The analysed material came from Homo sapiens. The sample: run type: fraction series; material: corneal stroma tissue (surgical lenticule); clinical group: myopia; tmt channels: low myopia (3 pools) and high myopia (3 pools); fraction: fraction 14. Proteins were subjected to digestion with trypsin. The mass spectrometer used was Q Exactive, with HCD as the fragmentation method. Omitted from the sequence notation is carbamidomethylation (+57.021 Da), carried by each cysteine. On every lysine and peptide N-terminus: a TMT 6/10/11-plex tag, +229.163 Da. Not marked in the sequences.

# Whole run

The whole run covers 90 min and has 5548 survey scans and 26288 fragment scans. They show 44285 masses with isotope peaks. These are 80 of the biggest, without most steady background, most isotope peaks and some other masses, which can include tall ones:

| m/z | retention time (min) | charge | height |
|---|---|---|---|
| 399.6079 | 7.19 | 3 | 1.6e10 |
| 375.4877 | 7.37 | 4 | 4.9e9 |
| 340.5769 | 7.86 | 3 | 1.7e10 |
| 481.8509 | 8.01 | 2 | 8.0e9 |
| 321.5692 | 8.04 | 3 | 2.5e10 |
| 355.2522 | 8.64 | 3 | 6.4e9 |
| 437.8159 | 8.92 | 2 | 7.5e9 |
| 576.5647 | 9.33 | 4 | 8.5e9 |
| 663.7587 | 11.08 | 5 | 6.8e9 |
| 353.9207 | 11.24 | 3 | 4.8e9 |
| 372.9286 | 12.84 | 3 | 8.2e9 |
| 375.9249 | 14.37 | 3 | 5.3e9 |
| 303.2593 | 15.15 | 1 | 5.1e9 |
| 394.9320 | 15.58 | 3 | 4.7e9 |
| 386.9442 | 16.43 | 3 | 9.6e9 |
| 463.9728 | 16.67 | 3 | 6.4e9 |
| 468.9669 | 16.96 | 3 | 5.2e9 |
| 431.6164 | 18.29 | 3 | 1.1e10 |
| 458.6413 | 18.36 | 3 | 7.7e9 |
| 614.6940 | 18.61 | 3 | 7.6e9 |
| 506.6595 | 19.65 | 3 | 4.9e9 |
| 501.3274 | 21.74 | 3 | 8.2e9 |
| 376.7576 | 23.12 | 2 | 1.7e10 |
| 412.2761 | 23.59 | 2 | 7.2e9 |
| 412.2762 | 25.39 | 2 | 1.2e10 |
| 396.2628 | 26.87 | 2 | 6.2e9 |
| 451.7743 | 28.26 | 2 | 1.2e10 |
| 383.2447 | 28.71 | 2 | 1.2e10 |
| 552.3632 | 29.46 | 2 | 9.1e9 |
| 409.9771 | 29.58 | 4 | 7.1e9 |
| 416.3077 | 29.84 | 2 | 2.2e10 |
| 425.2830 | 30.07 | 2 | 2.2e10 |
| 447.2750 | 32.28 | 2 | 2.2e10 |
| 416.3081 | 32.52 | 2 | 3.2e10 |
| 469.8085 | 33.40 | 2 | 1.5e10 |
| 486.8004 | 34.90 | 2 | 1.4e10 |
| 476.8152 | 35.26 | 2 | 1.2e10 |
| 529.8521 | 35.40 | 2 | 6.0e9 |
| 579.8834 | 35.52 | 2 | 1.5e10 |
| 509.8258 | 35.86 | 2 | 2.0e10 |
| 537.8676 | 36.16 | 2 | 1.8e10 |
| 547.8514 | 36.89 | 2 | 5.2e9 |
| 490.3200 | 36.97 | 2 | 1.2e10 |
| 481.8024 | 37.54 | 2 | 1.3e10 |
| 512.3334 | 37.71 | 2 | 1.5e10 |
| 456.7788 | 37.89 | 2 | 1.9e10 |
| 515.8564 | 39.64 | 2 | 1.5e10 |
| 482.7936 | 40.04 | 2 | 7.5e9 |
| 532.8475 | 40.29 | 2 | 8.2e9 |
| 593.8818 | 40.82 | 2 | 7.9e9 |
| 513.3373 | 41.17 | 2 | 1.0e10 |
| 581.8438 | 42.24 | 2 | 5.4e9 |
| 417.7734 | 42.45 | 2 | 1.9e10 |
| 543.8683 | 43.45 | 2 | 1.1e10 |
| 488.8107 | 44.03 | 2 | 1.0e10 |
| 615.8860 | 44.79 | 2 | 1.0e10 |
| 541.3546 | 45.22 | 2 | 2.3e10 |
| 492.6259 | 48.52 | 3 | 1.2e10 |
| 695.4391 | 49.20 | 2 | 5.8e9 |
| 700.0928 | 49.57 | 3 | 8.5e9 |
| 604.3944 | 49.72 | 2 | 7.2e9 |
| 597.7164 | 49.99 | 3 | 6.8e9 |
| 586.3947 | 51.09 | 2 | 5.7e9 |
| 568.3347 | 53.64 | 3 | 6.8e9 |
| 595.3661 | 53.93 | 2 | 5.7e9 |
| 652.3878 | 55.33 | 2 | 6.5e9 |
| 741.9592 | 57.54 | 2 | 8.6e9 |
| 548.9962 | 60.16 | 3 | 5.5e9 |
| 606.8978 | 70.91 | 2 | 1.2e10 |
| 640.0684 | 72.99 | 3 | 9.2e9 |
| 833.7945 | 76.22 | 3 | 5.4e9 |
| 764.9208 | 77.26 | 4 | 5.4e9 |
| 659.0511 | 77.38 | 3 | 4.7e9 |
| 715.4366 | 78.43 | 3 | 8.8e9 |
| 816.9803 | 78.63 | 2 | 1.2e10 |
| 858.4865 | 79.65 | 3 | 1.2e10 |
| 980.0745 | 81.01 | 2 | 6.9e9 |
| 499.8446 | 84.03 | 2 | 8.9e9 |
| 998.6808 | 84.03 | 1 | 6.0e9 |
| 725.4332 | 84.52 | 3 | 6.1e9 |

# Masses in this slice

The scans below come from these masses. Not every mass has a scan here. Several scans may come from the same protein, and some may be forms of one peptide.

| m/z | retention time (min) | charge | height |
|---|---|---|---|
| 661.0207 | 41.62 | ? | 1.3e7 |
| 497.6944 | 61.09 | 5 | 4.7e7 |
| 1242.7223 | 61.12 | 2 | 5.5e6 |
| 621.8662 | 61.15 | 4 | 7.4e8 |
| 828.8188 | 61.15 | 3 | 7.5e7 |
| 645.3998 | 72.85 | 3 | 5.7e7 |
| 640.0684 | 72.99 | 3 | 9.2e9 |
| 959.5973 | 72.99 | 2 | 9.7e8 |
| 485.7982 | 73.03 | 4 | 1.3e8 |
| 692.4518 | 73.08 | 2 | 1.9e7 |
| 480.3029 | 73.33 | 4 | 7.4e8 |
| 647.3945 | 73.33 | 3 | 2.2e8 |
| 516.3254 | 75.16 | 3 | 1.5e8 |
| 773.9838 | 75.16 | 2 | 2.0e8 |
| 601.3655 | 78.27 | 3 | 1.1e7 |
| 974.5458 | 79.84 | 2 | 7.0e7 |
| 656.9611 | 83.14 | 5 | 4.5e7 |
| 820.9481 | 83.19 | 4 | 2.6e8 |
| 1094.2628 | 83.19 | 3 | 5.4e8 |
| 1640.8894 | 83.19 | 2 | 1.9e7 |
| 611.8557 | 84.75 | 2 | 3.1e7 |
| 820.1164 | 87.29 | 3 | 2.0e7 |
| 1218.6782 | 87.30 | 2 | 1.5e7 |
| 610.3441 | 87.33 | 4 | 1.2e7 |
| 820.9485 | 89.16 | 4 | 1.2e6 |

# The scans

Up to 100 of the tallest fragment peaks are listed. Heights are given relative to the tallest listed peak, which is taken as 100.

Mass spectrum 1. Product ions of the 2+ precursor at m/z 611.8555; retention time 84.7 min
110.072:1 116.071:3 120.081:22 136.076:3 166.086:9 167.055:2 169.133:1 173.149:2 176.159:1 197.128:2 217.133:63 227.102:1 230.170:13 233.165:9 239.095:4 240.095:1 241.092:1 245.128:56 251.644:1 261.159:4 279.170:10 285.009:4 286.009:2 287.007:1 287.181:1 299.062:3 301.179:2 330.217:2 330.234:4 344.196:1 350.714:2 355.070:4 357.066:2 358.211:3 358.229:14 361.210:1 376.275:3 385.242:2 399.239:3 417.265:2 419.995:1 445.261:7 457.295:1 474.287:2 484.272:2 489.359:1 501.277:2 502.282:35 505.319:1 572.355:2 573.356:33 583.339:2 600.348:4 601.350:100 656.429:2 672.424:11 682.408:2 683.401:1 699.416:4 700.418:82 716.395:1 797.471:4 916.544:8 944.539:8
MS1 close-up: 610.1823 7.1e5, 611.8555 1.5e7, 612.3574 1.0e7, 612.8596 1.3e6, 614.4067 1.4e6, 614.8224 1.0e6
What it could be:
- QSGVVPFIF (0.99)
Ions assigned:
* 601.350 = b4
* 700.418 = b5
* 217.133 = internal PF-CO
* 245.128 = internal PF
* 502.282 = b3
* 573.356 = a4
* 120.081 = imm. F
* 358.229 = b1
* 230.170 = intact tag
* 672.424 = a5
* 279.170 = y2
* 166.086 = y1
* 944.539 = b7
* 916.544 = a7
* 445.261 = b2
* 330.234 = a1
* 797.471 = b6
* 261.159 = y2-H2O
* 358.211 = internal PFI
* 197.128 = internal VP
* 682.408 = b5-H2O
* 484.272 = b3-H2O
* 583.339 = b4-H2O
* 474.287 = a3
* 417.265 = a2
* 169.133 = internal VP-CO
* 344.196 = internal VPF

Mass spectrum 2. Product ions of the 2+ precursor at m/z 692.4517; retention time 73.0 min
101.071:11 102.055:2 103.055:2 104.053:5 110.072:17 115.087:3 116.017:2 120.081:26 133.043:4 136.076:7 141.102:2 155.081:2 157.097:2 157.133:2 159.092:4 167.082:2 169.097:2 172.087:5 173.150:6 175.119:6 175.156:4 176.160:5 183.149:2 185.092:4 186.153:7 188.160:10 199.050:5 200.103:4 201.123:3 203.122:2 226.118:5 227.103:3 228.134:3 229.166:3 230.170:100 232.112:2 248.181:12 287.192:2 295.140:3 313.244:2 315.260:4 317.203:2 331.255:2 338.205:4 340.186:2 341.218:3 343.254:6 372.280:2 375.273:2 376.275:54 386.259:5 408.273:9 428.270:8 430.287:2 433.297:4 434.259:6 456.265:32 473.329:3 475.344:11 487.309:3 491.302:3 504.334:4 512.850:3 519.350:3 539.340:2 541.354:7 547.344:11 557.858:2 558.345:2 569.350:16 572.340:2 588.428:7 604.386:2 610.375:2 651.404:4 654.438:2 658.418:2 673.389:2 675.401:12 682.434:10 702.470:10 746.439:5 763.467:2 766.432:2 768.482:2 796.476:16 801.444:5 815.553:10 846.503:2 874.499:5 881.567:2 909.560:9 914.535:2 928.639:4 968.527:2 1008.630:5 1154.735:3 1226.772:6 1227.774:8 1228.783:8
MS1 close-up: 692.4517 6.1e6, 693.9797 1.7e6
What it could be:
- PEILNLVK (0.99)
Ions assigned:
* 230.170 = intact tag
* 376.275 = y1
* 456.265 = b2
* 796.476 = b5
* 569.350 = b3
* 475.344 = y2
* 682.434 = b4
* 815.553 = y5
* 702.470 = y4
* 909.560 = b6
* 428.270 = a2
* 541.354 = a3
* 588.428 = y3
* 1008.630 = b7
* 928.639 = y6
* 341.218 = internal ILN
* 881.567 = a6
* 102.055 = imm. E
* 654.438 = a4
* 768.482 = a5

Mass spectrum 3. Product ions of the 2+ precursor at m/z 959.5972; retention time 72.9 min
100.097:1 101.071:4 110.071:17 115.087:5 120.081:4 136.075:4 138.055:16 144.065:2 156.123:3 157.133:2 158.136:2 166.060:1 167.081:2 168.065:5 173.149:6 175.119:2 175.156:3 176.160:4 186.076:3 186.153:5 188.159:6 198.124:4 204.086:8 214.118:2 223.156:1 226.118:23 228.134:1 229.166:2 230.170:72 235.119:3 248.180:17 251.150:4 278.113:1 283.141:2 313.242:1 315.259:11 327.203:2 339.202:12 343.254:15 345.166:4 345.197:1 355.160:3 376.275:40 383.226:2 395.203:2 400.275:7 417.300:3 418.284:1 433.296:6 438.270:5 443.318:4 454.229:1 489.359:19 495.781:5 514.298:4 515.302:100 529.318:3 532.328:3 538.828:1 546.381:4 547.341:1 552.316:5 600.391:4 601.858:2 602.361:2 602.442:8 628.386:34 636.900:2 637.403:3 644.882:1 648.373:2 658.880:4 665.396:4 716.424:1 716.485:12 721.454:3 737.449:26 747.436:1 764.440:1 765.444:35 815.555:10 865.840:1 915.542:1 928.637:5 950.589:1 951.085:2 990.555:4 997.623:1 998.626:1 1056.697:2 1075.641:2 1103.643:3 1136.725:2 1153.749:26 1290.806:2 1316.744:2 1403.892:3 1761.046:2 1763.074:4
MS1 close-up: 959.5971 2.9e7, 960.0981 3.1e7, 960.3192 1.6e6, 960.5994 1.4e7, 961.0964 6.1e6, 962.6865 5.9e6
What it could be:
- IGDLHPQIVNLLK (0.99)
Ions assigned:
* 515.302 = b3
* 230.170 = intact tag
* 376.275 = y1
* 765.444 = b5
* 628.386 = b4
* 737.449 = a5
* 1153.749 = y8
* 226.118 = internal PQ
* 489.359 = y2
* 110.071 = imm. H
* 343.254 = b1
* 716.485 = y4
* 339.202 = internal PQI
* 315.259 = a1
* 815.555 = y5
* 602.442 = y3
* 400.275 = b2
* 495.781 = b7^2+
* 438.270 = internal PQIV
* 928.637 = y6
* 552.316 = internal PQIVN
* 990.555 = b7
* 198.124 = internal PQ-CO
* 600.391 = a4
* 665.396 = internal PQIVNL
* 101.071 = imm. Q
* 658.880 = b10^2+
* 251.150 = internal LH
* 1103.643 = b8
* 235.119 = internal HP
* 1403.892 = y10
* 1075.641 = a8
* 1290.806 = y9
* 602.361 = b9^2+ M+1
* 1056.697 = y7
* 327.203 = internal IVN
* 1136.725 = y8-NH3
* 951.085 = parent-NH3^2+
* 214.118 = internal VN
* 601.858 = b9^2+
* 1316.744 = b10
* 950.589 = parent-H2O^2+
* 747.436 = b5-H2O
* 223.156 = internal LH-CO
* 228.134 = internal NL

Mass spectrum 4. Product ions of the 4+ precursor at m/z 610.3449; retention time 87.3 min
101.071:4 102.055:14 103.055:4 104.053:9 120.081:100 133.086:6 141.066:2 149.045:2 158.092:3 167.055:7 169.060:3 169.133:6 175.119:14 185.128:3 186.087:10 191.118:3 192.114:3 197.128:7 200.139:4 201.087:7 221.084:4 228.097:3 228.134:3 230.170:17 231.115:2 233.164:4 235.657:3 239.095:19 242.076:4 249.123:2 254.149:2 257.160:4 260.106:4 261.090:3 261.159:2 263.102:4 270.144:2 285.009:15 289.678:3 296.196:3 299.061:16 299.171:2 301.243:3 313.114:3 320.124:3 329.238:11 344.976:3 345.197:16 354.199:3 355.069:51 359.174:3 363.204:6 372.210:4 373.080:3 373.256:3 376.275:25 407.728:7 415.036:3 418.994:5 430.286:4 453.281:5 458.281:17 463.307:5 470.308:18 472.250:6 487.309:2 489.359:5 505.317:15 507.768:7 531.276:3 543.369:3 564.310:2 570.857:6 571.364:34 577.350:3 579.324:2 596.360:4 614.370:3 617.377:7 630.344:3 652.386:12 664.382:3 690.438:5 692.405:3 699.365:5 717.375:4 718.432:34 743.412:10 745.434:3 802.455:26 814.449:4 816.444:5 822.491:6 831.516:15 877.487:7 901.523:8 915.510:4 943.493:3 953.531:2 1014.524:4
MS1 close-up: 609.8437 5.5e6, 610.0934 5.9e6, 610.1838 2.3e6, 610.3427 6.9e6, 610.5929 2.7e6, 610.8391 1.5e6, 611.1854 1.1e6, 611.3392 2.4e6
What it could be:
- DILFLFDGSANLVGQFPVVR with an M+2 precursor (0.99)
Ions assigned:
* 120.081 = imm. F
* 718.432 = b4
* 571.364 = b3
* 802.455 = y7
* 470.308 = y4
* 458.281 = b2
* 230.170 = intact tag
* 345.197 = b1
* 831.516 = b5
* 175.119 = y1
* 901.523 = y8
* 617.377 = y5
* 453.281 = y4-NH3
* 690.438 = a4
* 430.286 = a2
* 257.160 = y2-NH3
* 101.071 = imm. Q
* 745.434 = y6
* 543.369 = a3
* 235.657 = y4^2+
* 158.092 = y1-NH3
* 296.196 = internal PVV
* 373.256 = y3
* 320.124 = internal FDG
* 299.171 = internal ANL

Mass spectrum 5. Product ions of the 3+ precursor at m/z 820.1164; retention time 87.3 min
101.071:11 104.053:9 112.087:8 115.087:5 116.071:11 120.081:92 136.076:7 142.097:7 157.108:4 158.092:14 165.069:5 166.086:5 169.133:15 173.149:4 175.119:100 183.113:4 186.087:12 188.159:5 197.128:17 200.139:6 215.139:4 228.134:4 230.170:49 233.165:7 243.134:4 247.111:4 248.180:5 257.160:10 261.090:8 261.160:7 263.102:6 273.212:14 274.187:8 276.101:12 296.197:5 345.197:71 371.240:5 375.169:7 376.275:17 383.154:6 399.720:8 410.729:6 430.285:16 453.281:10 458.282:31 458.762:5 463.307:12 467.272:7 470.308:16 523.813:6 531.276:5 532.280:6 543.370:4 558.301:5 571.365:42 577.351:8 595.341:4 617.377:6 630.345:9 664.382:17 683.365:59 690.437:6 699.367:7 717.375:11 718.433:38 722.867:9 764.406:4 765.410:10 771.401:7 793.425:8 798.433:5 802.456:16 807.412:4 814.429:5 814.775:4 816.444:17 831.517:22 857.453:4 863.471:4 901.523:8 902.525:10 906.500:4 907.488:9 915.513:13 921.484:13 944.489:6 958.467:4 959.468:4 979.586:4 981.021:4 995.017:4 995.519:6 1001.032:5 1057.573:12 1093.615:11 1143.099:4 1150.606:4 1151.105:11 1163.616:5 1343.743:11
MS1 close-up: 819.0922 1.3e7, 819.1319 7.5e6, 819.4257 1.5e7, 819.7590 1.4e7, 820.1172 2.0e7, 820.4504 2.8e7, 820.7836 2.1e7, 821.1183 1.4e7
What it could be:
- DILFLFDGSANLVGQFPVVR + a sodium ion in place of a proton (+21.982 Da) (site open) (0.90)
Ions assigned:
* 175.119 = y1
* 120.081 = imm. F
* 345.197 = b1
* 230.170 = intact tag
* 571.365 = b3
* 718.433 = b4
* 458.282 = b2
* 831.517 = b5
* 197.128 = internal PV
* 430.285 = a2
* 802.456 = y7
* 470.308 = y4
* 169.133 = internal PV-CO
* 158.092 = y1-NH3
* 1057.573 = y19^2+
* 186.087 = internal AN
* 1343.743 = y13
* 101.071 = imm. Q
* 257.160 = y2-NH3
* 453.281 = y4-NH3
* 112.087 = imm. R-NH3
* 274.187 = y2
* 901.523 = y8
* 233.165 = internal LF-CO
* 261.160 = internal LF
* 200.139 = internal NL-CO
* 617.377 = y5
* 944.489 = y17^2+
* 690.437 = a4
* 1001.032 = y18^2+
* 296.197 = internal PVV
* 543.370 = a3
* 228.134 = internal NL
* 157.108 = y1-H2O

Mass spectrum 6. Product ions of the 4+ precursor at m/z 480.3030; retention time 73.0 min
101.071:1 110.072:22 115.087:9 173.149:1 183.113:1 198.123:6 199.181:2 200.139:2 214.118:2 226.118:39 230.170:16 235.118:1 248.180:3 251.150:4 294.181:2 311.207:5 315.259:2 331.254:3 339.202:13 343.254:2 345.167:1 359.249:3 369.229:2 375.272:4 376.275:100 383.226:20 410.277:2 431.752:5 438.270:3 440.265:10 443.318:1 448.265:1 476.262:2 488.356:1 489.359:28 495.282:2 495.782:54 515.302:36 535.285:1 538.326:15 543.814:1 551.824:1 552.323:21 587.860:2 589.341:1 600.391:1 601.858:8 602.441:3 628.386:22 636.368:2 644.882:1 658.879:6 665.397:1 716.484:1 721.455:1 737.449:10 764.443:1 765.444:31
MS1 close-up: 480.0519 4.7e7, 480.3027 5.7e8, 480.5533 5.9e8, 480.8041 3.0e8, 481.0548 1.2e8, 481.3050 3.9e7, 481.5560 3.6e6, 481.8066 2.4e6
Same neutral mass as scan 3, in a different charge state and at about the same time. Shared peaks include scan 3's b5, b7^2+, b9^2+, b10^2+, y1, y2, y3 and y4.
What it could be:
- IGDLHPQIVNLLK (0.99)
Ions assigned:
* 376.275 = y1
* 495.782 = b7^2+
* 226.118 = internal PQ
* 515.302 = b3
* 765.444 = b5
* 489.359 = y2
* 110.072 = imm. H
* 628.386 = b4
* 552.323 = b8^2+
* 383.226 = b5^2+
* 230.170 = intact tag
* 339.202 = internal PQI
* 737.449 = a5
* 601.858 = b9^2+
* 198.123 = internal PQ-CO
* 658.879 = b10^2+
* 431.752 = b6^2+
* 251.150 = internal LH
* 438.270 = internal PQIV
* 359.249 = y1-NH3
* 602.441 = y3
* 476.262 = internal LHPQ
* 343.254 = b1
* 315.259 = a1
* 214.118 = internal VN
* 600.391 = a4
* 716.484 = y4
* 101.071 = imm. Q
* 235.118 = internal HP
* 665.397 = internal PQIVNL
* 543.814 = b8-NH3^2+

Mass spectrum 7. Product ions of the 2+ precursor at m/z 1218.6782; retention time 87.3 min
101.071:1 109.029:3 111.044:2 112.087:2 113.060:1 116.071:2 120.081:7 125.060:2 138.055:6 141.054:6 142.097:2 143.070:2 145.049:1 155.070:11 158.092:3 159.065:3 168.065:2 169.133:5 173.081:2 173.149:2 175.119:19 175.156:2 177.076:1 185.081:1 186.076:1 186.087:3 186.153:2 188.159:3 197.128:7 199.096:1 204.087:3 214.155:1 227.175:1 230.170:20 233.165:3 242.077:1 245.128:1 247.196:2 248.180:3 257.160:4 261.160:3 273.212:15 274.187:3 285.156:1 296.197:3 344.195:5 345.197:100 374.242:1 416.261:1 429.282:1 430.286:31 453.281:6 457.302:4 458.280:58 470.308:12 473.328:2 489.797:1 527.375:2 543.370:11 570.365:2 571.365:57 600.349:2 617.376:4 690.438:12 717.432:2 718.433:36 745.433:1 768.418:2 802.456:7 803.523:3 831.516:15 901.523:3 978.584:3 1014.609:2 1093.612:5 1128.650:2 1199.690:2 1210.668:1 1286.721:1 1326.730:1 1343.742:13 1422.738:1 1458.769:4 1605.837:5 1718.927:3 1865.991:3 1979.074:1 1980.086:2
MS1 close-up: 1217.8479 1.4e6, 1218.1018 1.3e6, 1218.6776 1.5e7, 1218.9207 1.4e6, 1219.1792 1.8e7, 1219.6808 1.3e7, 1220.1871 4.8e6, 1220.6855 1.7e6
Against scan 5, this peptide measures about 21.99 Da lighter. Recurring here: scan 5's b5, y1, y2, y4, y5, y7, y8 and y13.
What it could be:
- DILFLFDGSANLVGQFPVVR (0.99)
Ions assigned:
* 345.197 = b1
* 458.280 = b2
* 571.365 = b3
* 718.433 = b4
* 430.286 = a2
* 230.170 = intact tag
* 175.119 = y1
* 831.516 = b5
* 1343.742 = y13
* 690.438 = a4
* 470.308 = y4
* 543.370 = a3
* 197.128 = internal PV
* 120.081 = imm. F
* 802.456 = y7
* 453.281 = y4-NH3
* 1093.612 = b7
* 169.133 = internal PV-CO
* 344.195 = internal FPV
* 1605.837 = y15
* 617.376 = y5
* 257.160 = y2-NH3
* 1458.769 = y14
* 901.523 = y8
* 158.092 = y1-NH3
* 296.197 = internal PVV
* 803.523 = a5
* 978.584 = b6
* 233.165 = internal LF-CO
* 261.160 = internal LF
* 1718.927 = y16
* 1865.991 = y17
* 186.087 = internal AN
* 274.187 = y2
* 600.349 = y11^2+
* 1199.690 = y11
* 1014.609 = y9
* 1128.650 = y10
* 112.087 = imm. R-NH3
* 1980.086 = y18 M+1
* 245.128 = internal FP
* 1422.738 = b11
* 1286.721 = y12
* 227.175 = internal IL
* 285.156 = internal VGQ
* 745.433 = y6
* 374.242 = internal ILF
* 1979.074 = y18
* 101.071 = imm. Q

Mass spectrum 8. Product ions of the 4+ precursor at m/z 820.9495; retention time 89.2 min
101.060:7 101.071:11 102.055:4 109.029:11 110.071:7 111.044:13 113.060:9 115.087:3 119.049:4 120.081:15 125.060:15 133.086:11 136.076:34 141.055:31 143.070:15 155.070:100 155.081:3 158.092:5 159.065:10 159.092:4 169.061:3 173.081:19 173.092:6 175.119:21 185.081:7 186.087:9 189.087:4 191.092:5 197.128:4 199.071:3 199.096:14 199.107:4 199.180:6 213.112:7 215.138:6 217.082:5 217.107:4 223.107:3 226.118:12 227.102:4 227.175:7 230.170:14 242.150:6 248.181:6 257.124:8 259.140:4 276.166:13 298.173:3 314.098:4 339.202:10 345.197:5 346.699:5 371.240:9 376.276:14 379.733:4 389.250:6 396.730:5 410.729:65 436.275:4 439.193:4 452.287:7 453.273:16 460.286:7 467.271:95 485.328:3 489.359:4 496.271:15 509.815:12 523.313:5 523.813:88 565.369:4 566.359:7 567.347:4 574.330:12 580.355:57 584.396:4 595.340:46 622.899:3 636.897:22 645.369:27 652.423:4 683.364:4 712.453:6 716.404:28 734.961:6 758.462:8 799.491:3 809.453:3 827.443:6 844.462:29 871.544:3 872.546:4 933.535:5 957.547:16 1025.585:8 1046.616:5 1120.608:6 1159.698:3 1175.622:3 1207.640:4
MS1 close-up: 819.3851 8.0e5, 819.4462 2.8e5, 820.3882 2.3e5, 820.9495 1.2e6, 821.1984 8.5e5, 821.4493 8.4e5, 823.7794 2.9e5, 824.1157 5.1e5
What it could be:
- EHVPQLLLLLTAGQSEDSYLQAANALTR (0.99)
Ions assigned:
* 467.271 = b6^2+
* 523.813 = b7^2+
* 410.729 = b5^2+
* 580.355 = b8^2+
* 595.340 = b3
* 136.076 = imm. Y
* 844.462 = y8
* 716.404 = y7
* 645.369 = y6
* 636.897 = b9^2+
* 175.119 = y1
* 957.547 = y9
* 496.271 = b2
* 230.170 = intact tag
* 276.166 = y2
* 226.118 = internal PQ
* 574.330 = y5
* 101.071 = imm. Q
* 339.202 = internal PQL
* 371.240 = y3-H2O
* 186.087 = internal GQ
* 257.124 = internal AGQ
* 452.287 = internal PQLL
* 460.286 = y4
* 227.175 = internal LL
* 110.071 = imm. H
* 734.961 = b11-H2O^2+
* 173.092 = internal TA
* 199.180 = internal LL-CO
* 242.150 = internal QL
* 827.443 = y8-NH3
* 215.138 = internal LT
* 1120.608 = y10
* 389.250 = y3
* 1046.616 = b7
* 217.082 = internal SE
* 346.699 = b4^2+
* 158.092 = y1-NH3
* 933.535 = b6
* 567.347 = a3
* 197.128 = internal VP
* 102.055 = imm. E
* 259.140 = y2-NH3
* 1207.640 = y11
* 565.369 = internal PQLLL
* 189.087 = internal SE-CO
* 1159.698 = b8
* 199.071 = internal SE-H2O
* 155.081 = internal TA-H2O
* 298.173 = b3^2+

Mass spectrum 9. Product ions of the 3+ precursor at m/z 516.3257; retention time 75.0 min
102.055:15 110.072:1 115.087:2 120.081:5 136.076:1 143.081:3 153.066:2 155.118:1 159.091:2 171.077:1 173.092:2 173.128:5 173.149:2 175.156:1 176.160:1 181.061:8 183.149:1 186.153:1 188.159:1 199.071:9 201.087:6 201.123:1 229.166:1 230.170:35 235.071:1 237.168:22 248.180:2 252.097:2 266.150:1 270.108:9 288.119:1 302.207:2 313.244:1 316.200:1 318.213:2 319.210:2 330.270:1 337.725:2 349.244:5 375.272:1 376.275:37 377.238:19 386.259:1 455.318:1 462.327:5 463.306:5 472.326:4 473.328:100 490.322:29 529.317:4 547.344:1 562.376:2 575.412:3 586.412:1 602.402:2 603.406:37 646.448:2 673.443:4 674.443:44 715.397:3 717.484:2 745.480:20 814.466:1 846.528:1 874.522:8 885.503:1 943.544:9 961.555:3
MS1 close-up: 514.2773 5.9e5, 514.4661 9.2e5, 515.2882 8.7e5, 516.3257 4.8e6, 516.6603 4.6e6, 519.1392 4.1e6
What it could be:
- FILAAESLPK (0.99)
Ions assigned:
* 473.328 = y2
* 674.443 = b4
* 603.406 = b3
* 376.275 = y1
* 230.170 = intact tag
* 490.322 = b2
* 237.168 = y2^2+
* 745.480 = b5
* 377.238 = b1
* 102.055 = imm. E
* 943.544 = b7-H2O
* 270.108 = internal AES-H2O
* 874.522 = b6
* 201.087 = internal AE
* 462.327 = a2
* 173.128 = internal SL-CO
* 120.081 = imm. F
* 349.244 = a1
* 673.443 = y4
* 961.555 = b7
* 143.081 = internal AA
* 575.412 = a3
* 115.087 = internal AA-CO
* 646.448 = a4
* 173.092 = internal AE-CO
* 717.484 = a5
* 586.412 = y3
* 846.528 = a6
* 201.123 = internal SL
* 288.119 = internal AES
* 455.318 = y2-H2O

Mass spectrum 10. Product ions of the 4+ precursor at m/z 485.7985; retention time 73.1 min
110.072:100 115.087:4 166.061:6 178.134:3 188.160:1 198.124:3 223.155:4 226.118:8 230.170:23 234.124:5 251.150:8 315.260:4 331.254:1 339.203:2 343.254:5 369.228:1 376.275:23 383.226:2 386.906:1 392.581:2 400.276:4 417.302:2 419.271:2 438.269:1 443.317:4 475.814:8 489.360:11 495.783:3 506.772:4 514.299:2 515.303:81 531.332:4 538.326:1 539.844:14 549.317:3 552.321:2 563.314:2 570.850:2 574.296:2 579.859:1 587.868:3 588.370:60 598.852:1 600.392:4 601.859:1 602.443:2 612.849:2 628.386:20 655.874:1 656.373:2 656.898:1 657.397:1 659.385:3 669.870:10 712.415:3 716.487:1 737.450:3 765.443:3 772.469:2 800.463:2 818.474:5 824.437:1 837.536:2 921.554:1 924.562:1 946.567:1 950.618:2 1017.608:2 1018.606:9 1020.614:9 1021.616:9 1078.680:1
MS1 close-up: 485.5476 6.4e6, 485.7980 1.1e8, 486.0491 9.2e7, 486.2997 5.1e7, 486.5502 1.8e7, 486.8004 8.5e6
What it could be: no confident match

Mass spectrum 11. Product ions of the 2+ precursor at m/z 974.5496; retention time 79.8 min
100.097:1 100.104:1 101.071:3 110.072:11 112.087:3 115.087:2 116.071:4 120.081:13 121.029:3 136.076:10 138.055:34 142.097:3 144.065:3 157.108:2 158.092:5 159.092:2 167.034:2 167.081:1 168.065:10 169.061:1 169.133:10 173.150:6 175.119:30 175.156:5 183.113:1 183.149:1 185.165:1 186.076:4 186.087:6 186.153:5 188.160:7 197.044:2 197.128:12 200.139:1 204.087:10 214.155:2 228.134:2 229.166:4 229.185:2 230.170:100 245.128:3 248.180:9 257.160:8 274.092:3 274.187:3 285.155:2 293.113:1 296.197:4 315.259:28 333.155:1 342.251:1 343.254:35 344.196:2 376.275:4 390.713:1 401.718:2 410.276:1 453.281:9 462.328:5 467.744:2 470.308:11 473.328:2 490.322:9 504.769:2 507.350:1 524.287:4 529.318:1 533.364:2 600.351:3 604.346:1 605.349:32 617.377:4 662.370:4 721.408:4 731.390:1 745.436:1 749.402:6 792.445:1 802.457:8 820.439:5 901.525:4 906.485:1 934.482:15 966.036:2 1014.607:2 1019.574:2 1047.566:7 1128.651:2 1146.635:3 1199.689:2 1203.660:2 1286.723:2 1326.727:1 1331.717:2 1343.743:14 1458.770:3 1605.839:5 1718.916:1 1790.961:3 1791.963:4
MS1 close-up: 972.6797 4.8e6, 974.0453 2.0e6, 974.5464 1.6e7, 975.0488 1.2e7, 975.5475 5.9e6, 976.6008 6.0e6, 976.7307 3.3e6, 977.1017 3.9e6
Relative to scan 7, the neutral mass is about 488.26 Da lighter. Shared peaks include that scan's y9, y10, y11, y11^2+, y12, y13, y14 and y15. Moved by the same mass: scan 7's b5 to 343.254 (b1 here), b6 to 490.322 (b2 here), b7 to 605.349 (b3 here), b11 to 934.482 (b7 here).
What it could be:
- LFDGSANLVGQFPVVR (0.99)
Ions assigned:
* 230.170 = intact tag
* 343.254 = b1
* 605.349 = b3
* 175.119 = y1
* 315.259 = a1
* 934.482 = b7
* 1343.743 = y13
* 120.081 = imm. F
* 197.128 = internal PV
* 470.308 = y4
* 169.133 = internal PV-CO
* 490.322 = b2
* 453.281 = y4-NH3
* 257.160 = y2-NH3
* 802.457 = y7
* 1047.566 = b8
* 186.087 = internal AN
* 749.402 = b5
* 820.439 = b6
* 462.328 = a2
* 158.092 = y1-NH3
* 1605.839 = y15
* 296.197 = internal PVV
* 901.525 = y8
* 617.377 = y5
* 662.370 = b4
* 721.408 = a5
* 274.187 = y2
* 1146.635 = b9
* 1458.770 = y14
* 112.087 = imm. R-NH3
* 101.071 = imm. Q
* 600.351 = y11^2+
* 245.128 = internal FP
* 1128.651 = y10
* 1331.717 = b11
* 966.036 = parent-NH3^2+
* 285.155 = internal VGQ
* 1014.607 = y9
* 1019.574 = a8
* 1199.689 = y11
* 1203.660 = b10
* 344.196 = internal FPV
* 228.134 = internal NL
* 1286.723 = y12
* 157.108 = y1-H2O
* 200.139 = internal NL-CO
* 792.445 = a6
* 731.390 = b5-H2O
* 333.155 = internal GQF
* 906.485 = a7
* 745.436 = y6
* 1326.727 = y13-NH3

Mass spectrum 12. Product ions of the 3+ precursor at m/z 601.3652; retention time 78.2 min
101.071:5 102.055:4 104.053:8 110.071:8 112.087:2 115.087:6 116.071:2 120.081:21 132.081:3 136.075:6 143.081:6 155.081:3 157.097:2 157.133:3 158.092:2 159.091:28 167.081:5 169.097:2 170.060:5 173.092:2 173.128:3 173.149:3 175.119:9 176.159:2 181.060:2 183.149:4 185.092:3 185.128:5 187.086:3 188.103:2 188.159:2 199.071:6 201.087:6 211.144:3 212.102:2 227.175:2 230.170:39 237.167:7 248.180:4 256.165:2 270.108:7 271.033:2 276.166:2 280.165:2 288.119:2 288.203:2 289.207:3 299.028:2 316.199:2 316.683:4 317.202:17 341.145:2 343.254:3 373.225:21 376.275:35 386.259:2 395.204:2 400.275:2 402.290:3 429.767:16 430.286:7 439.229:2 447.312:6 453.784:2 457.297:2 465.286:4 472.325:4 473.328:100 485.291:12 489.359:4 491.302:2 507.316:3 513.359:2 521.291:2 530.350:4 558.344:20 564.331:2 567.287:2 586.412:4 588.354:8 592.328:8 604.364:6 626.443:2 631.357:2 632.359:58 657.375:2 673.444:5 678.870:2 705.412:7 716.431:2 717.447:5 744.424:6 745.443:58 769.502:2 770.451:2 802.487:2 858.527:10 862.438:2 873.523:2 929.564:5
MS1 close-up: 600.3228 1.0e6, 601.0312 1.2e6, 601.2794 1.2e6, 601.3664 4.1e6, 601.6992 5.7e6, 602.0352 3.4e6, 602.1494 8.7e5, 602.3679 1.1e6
Relative to scan 9, this peptide measures about 255.12 Da heavier. Shared peaks include that scan's y1, y2, y2^2+, y3 and y4. Shifted by that mass: scan 9's b1 to 632.359 (b4 here), b2 to 745.443 (b5 here), b3 to 858.527 (b6 here), b4 to 929.564 (b7 here).
What it could be:
- SPAFILAAESLPK (0.99)
Ions assigned:
* 473.328 = y2
* 632.359 = b4
* 745.443 = b5
* 230.170 = intact tag
* 376.275 = y1
* 120.081 = imm. F
* 317.202 = b1
* 485.291 = b3
* 858.527 = b6
* 270.108 = internal AES-H2O
* 237.167 = y2^2+
* 143.081 = internal AA
* 201.087 = internal AE
* 115.087 = internal AA-CO
* 604.364 = a4
* 185.128 = internal LA
* 673.444 = y4
* 717.447 = a5
* 929.564 = b7
* 586.412 = y3
* 183.149 = internal LP-CO
* 102.055 = imm. E
* 289.207 = a1
* 211.144 = internal LP
* 157.133 = internal LA-CO
* 802.487 = y5
* 457.297 = a3
* 288.119 = internal AES
* 256.165 = internal LAA
* 227.175 = internal IL
* 873.523 = y6
* 173.092 = internal AE-CO
* 169.097 = internal PA
* 386.259 = a2

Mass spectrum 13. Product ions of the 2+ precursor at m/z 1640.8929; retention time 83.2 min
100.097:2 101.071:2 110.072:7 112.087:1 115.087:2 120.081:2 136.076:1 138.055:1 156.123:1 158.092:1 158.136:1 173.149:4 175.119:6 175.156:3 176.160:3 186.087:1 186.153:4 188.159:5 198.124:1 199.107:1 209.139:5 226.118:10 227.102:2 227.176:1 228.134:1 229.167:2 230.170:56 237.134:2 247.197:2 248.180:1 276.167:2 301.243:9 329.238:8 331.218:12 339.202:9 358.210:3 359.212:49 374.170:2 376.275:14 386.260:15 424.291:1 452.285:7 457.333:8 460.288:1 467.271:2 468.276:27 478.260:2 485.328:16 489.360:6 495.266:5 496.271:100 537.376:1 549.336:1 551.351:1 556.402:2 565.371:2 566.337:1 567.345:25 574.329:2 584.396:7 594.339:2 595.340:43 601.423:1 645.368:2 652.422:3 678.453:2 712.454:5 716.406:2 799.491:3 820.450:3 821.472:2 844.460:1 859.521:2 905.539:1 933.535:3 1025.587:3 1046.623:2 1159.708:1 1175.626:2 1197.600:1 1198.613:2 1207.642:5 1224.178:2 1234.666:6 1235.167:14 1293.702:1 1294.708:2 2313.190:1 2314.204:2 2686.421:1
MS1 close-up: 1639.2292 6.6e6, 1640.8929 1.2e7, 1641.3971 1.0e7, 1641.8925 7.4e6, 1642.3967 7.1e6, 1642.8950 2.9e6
Same neutral mass as scan 8, in a different charge state, but 6 min earlier. Recurring here: that scan's y1, y2, y4, y5, y6, y7, y8 and y11.
What it could be:
- EHVPQLLLLLTAGQSEDSYLQAANALTR (0.99)
Ions assigned:
* 496.271 = b2
* 230.170 = intact tag
* 359.212 = b1
* 595.340 = b3
* 468.276 = a2
* 567.345 = a3
* 331.218 = a1
* 226.118 = internal PQ
* 339.202 = internal PQL
* 452.285 = internal PQLL
* 110.072 = imm. H
* 175.119 = y1
* 209.139 = internal HV-CO
* 1207.642 = y11
* 933.535 = b6
* 820.450 = b5
* 716.406 = y7
* 1046.623 = b7
* 237.134 = internal HV
* 565.371 = internal PQLLL
* 645.368 = y6
* 574.329 = y5
* 276.167 = y2
* 101.071 = imm. Q
* 678.453 = internal PQLLLL
* 478.260 = b2-H2O
* 460.288 = y4
* 1159.708 = b8
* 158.092 = y1-NH3
* 844.460 = y8
* 198.124 = internal PQ-CO
* 905.539 = a6
* 2686.421 = y25
* 227.176 = internal LL
* 136.076 = imm. Y
* 186.087 = internal GQ
* 112.087 = imm. R-NH3

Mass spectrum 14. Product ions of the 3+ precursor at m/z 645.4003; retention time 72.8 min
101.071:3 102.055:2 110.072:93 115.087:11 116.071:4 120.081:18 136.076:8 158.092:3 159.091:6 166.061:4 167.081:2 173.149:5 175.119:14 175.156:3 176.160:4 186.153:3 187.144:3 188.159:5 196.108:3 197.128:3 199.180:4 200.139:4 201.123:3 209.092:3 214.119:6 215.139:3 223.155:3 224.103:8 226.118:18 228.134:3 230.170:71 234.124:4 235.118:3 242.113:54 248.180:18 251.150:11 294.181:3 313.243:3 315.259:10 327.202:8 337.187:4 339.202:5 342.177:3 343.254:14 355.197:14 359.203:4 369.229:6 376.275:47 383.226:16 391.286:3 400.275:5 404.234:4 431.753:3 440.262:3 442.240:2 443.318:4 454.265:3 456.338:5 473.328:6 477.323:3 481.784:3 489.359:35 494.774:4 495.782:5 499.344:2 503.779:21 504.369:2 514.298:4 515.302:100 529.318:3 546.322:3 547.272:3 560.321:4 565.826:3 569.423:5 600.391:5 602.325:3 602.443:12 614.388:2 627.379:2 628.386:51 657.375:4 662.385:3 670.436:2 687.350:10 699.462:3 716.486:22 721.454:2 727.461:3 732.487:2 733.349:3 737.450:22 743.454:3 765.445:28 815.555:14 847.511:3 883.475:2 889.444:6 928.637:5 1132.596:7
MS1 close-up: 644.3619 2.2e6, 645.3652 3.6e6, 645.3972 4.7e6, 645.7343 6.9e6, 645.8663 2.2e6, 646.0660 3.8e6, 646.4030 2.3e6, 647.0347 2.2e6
Compared with scan 6, the neutral mass is about 16.00 Da heavier. Recurring here: that scan's b3, b4, b5, b5^2+, y1, y2, y3 and y4. Moved by the same mass, divided by the ion's charge: that scan's b7^2+ to 503.779, b8^2+ to 560.321.
What it could be:
- IGDLHP[+15.9949]QIVNLLK (0.60)
Ions assigned:
* 515.302 = b3
* 110.072 = imm. H
* 230.170 = intact tag
* 242.113 = internal P[+15.9949]Q
* 628.386 = b4
* 376.275 = y1
* 489.359 = y2
* 765.445 = b5
* 716.486 = y4
* 737.450 = a5
* 503.779 = b7^2+
* 383.226 = b5^2+
* 343.254 = b1
* 815.555 = y5
* 355.197 = internal P[+15.9949]QI
* 602.443 = y3
* 251.150 = internal LH
* 315.259 = a1
* 327.202 = internal IVN
* 214.119 = internal VN
* 400.275 = b2
* 928.637 = y6
* 600.391 = a4
* 200.139 = internal NL-CO
* 494.774 = b7-H2O^2+
* 560.321 = b8^2+
* 101.071 = imm. Q
* 228.134 = internal NL
* 454.265 = internal P[+15.9949]QIV
* 699.462 = y4-NH3
* 223.155 = internal LH-CO

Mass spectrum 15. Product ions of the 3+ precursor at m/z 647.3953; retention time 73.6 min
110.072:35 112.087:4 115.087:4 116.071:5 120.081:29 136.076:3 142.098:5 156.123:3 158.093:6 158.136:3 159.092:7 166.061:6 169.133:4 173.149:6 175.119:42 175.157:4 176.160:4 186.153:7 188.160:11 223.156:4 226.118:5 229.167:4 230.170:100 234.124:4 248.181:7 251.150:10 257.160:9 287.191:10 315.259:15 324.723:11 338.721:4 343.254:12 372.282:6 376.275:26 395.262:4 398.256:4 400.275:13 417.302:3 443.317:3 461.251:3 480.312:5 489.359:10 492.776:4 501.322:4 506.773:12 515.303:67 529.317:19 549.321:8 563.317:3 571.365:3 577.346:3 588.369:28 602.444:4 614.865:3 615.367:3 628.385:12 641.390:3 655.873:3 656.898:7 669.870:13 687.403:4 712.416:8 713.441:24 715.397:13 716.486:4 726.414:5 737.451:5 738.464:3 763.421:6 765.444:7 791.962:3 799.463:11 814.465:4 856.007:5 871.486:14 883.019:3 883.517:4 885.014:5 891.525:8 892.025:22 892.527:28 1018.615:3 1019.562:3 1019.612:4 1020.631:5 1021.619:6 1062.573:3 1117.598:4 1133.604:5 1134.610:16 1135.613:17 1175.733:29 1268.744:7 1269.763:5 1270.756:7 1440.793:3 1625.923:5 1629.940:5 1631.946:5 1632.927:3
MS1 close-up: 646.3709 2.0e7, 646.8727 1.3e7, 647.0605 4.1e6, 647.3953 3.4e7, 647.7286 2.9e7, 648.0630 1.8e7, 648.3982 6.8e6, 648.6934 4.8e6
What it could be: no peptide assigned

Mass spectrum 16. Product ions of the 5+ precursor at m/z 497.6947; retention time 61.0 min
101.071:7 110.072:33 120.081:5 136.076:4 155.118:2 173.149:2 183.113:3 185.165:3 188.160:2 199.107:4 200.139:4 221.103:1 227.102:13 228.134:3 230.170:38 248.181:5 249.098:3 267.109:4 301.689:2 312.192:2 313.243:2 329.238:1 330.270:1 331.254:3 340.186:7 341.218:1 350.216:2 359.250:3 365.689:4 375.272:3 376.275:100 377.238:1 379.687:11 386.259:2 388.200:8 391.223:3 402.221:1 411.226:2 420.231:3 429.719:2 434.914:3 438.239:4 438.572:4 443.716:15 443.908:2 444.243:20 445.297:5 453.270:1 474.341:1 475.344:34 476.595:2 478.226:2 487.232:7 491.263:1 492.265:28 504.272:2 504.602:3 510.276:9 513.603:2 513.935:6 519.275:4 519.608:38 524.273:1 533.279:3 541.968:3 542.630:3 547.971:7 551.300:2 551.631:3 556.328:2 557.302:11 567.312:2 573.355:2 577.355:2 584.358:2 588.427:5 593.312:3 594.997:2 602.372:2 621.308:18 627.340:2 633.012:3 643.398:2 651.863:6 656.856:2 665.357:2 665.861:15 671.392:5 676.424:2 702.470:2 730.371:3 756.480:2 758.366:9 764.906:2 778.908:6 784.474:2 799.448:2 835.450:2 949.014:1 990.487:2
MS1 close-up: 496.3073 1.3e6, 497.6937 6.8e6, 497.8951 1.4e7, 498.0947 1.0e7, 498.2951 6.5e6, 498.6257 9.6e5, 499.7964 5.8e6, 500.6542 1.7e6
Compared with scan 2, the neutral mass is about 1100.55 Da heavier. Recurring here: that scan's y1, y2, y3 and y4.
What it could be:
- FDEHQSKPEILNLVK (0.99)
Ions assigned:
* 376.275 = y1
* 519.608 = b9^3+
* 230.170 = intact tag
* 475.344 = y2
* 110.072 = imm. H
* 492.265 = b2
* 444.243 = b7^3+
* 621.308 = b3
* 443.716 = b5^2+
* 665.861 = b7^2+
* 227.102 = internal PE
* 379.687 = b4^2+
* 557.302 = b10^3+
* 758.366 = b4
* 340.186 = internal PEI
* 487.232 = b6^2+
* 101.071 = imm. Q
* 778.908 = b9^2+
* 588.427 = y3
* 120.081 = imm. F
* 445.297 = internal SK
* 671.392 = internal SKPE
* 267.109 = internal EH
* 199.107 = internal PE-CO
* 200.139 = internal LN-CO
* 593.312 = a3
* 249.098 = internal EH-H2O
* 730.371 = a4
* 228.134 = internal LN
* 633.012 = b12^3+
* 359.250 = y1-NH3
* 594.997 = b11^3+
* 656.856 = b7-H2O^2+
* 573.355 = internal QSK
* 478.226 = b6-H2O^2+
* 702.470 = y4
* 567.312 = internal PEILN
* 584.358 = internal KPE
* 476.595 = b8^3+
* 835.450 = b10^2+
* 377.238 = b1
* 341.218 = internal ILN
* 453.270 = internal PEIL
* 949.014 = b12^2+

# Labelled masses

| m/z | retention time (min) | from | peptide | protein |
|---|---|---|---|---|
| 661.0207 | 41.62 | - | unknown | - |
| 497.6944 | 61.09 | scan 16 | FDEHQSKPEILNLVK | COL6A3 |
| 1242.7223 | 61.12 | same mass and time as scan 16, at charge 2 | FDEHQSKPEILNLVK | COL6A3 |
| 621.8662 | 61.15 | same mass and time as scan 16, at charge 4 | FDEHQSKPEILNLVK | COL6A3 |
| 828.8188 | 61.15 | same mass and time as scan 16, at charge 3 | FDEHQSKPEILNLVK | COL6A3 |
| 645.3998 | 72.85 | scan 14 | IGDLHP[+15.9949]QIVNLLK (uncertain) | COL6A3, if the peptide is right |
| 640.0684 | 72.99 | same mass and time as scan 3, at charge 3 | IGDLHPQIVNLLK | COL6A3 |
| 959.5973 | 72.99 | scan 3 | IGDLHPQIVNLLK | COL6A3 |
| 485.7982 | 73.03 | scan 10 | unknown | - |
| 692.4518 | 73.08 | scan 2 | PEILNLVK | COL6A3 |
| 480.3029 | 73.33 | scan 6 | IGDLHPQIVNLLK | COL6A3 |
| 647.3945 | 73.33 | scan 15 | unknown | - |
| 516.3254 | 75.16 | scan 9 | FILAAESLPK | COL6A3 |
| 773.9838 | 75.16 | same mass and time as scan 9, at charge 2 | FILAAESLPK | COL6A3 |
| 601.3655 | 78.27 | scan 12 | SPAFILAAESLPK | COL6A3 |
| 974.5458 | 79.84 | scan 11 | LFDGSANLVGQFPVVR | COL6A3 |
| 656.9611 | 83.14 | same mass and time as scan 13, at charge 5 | EHVPQLLLLLTAGQSEDSYLQAANALTR | COL6A3 |
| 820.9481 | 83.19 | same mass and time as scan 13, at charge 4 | EHVPQLLLLLTAGQSEDSYLQAANALTR | COL6A3 |
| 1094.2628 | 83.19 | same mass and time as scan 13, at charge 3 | EHVPQLLLLLTAGQSEDSYLQAANALTR | COL6A3 |
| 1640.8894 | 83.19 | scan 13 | EHVPQLLLLLTAGQSEDSYLQAANALTR | COL6A3 |
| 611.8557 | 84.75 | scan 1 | QSGVVPFIF | COL6A3 |
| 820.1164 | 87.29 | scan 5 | DILFLFDGSANLVGQFPVVR plus a sodium ion in place of a proton (+21.982 Da), site not determined | COL6A3 |
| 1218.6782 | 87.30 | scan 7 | DILFLFDGSANLVGQFPVVR | COL6A3 |
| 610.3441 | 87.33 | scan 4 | DILFLFDGSANLVGQFPVVR with an M+2 precursor | COL6A3 |
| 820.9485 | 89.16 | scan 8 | EHVPQLLLLLTAGQSEDSYLQAANALTR | COL6A3 |

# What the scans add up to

- Scans 1, 2, 3, 4, 5, 6, 7, 8, 9, 11, 12, 13 and 16: 9 peptides of Collagen alpha-3(VI) chain (COL6A3, P12111). These scans cover residues 741-768, 837-856, 890-904, 965-973 and 989-1014 of its 3177 residues. Scan 14 may belong here too.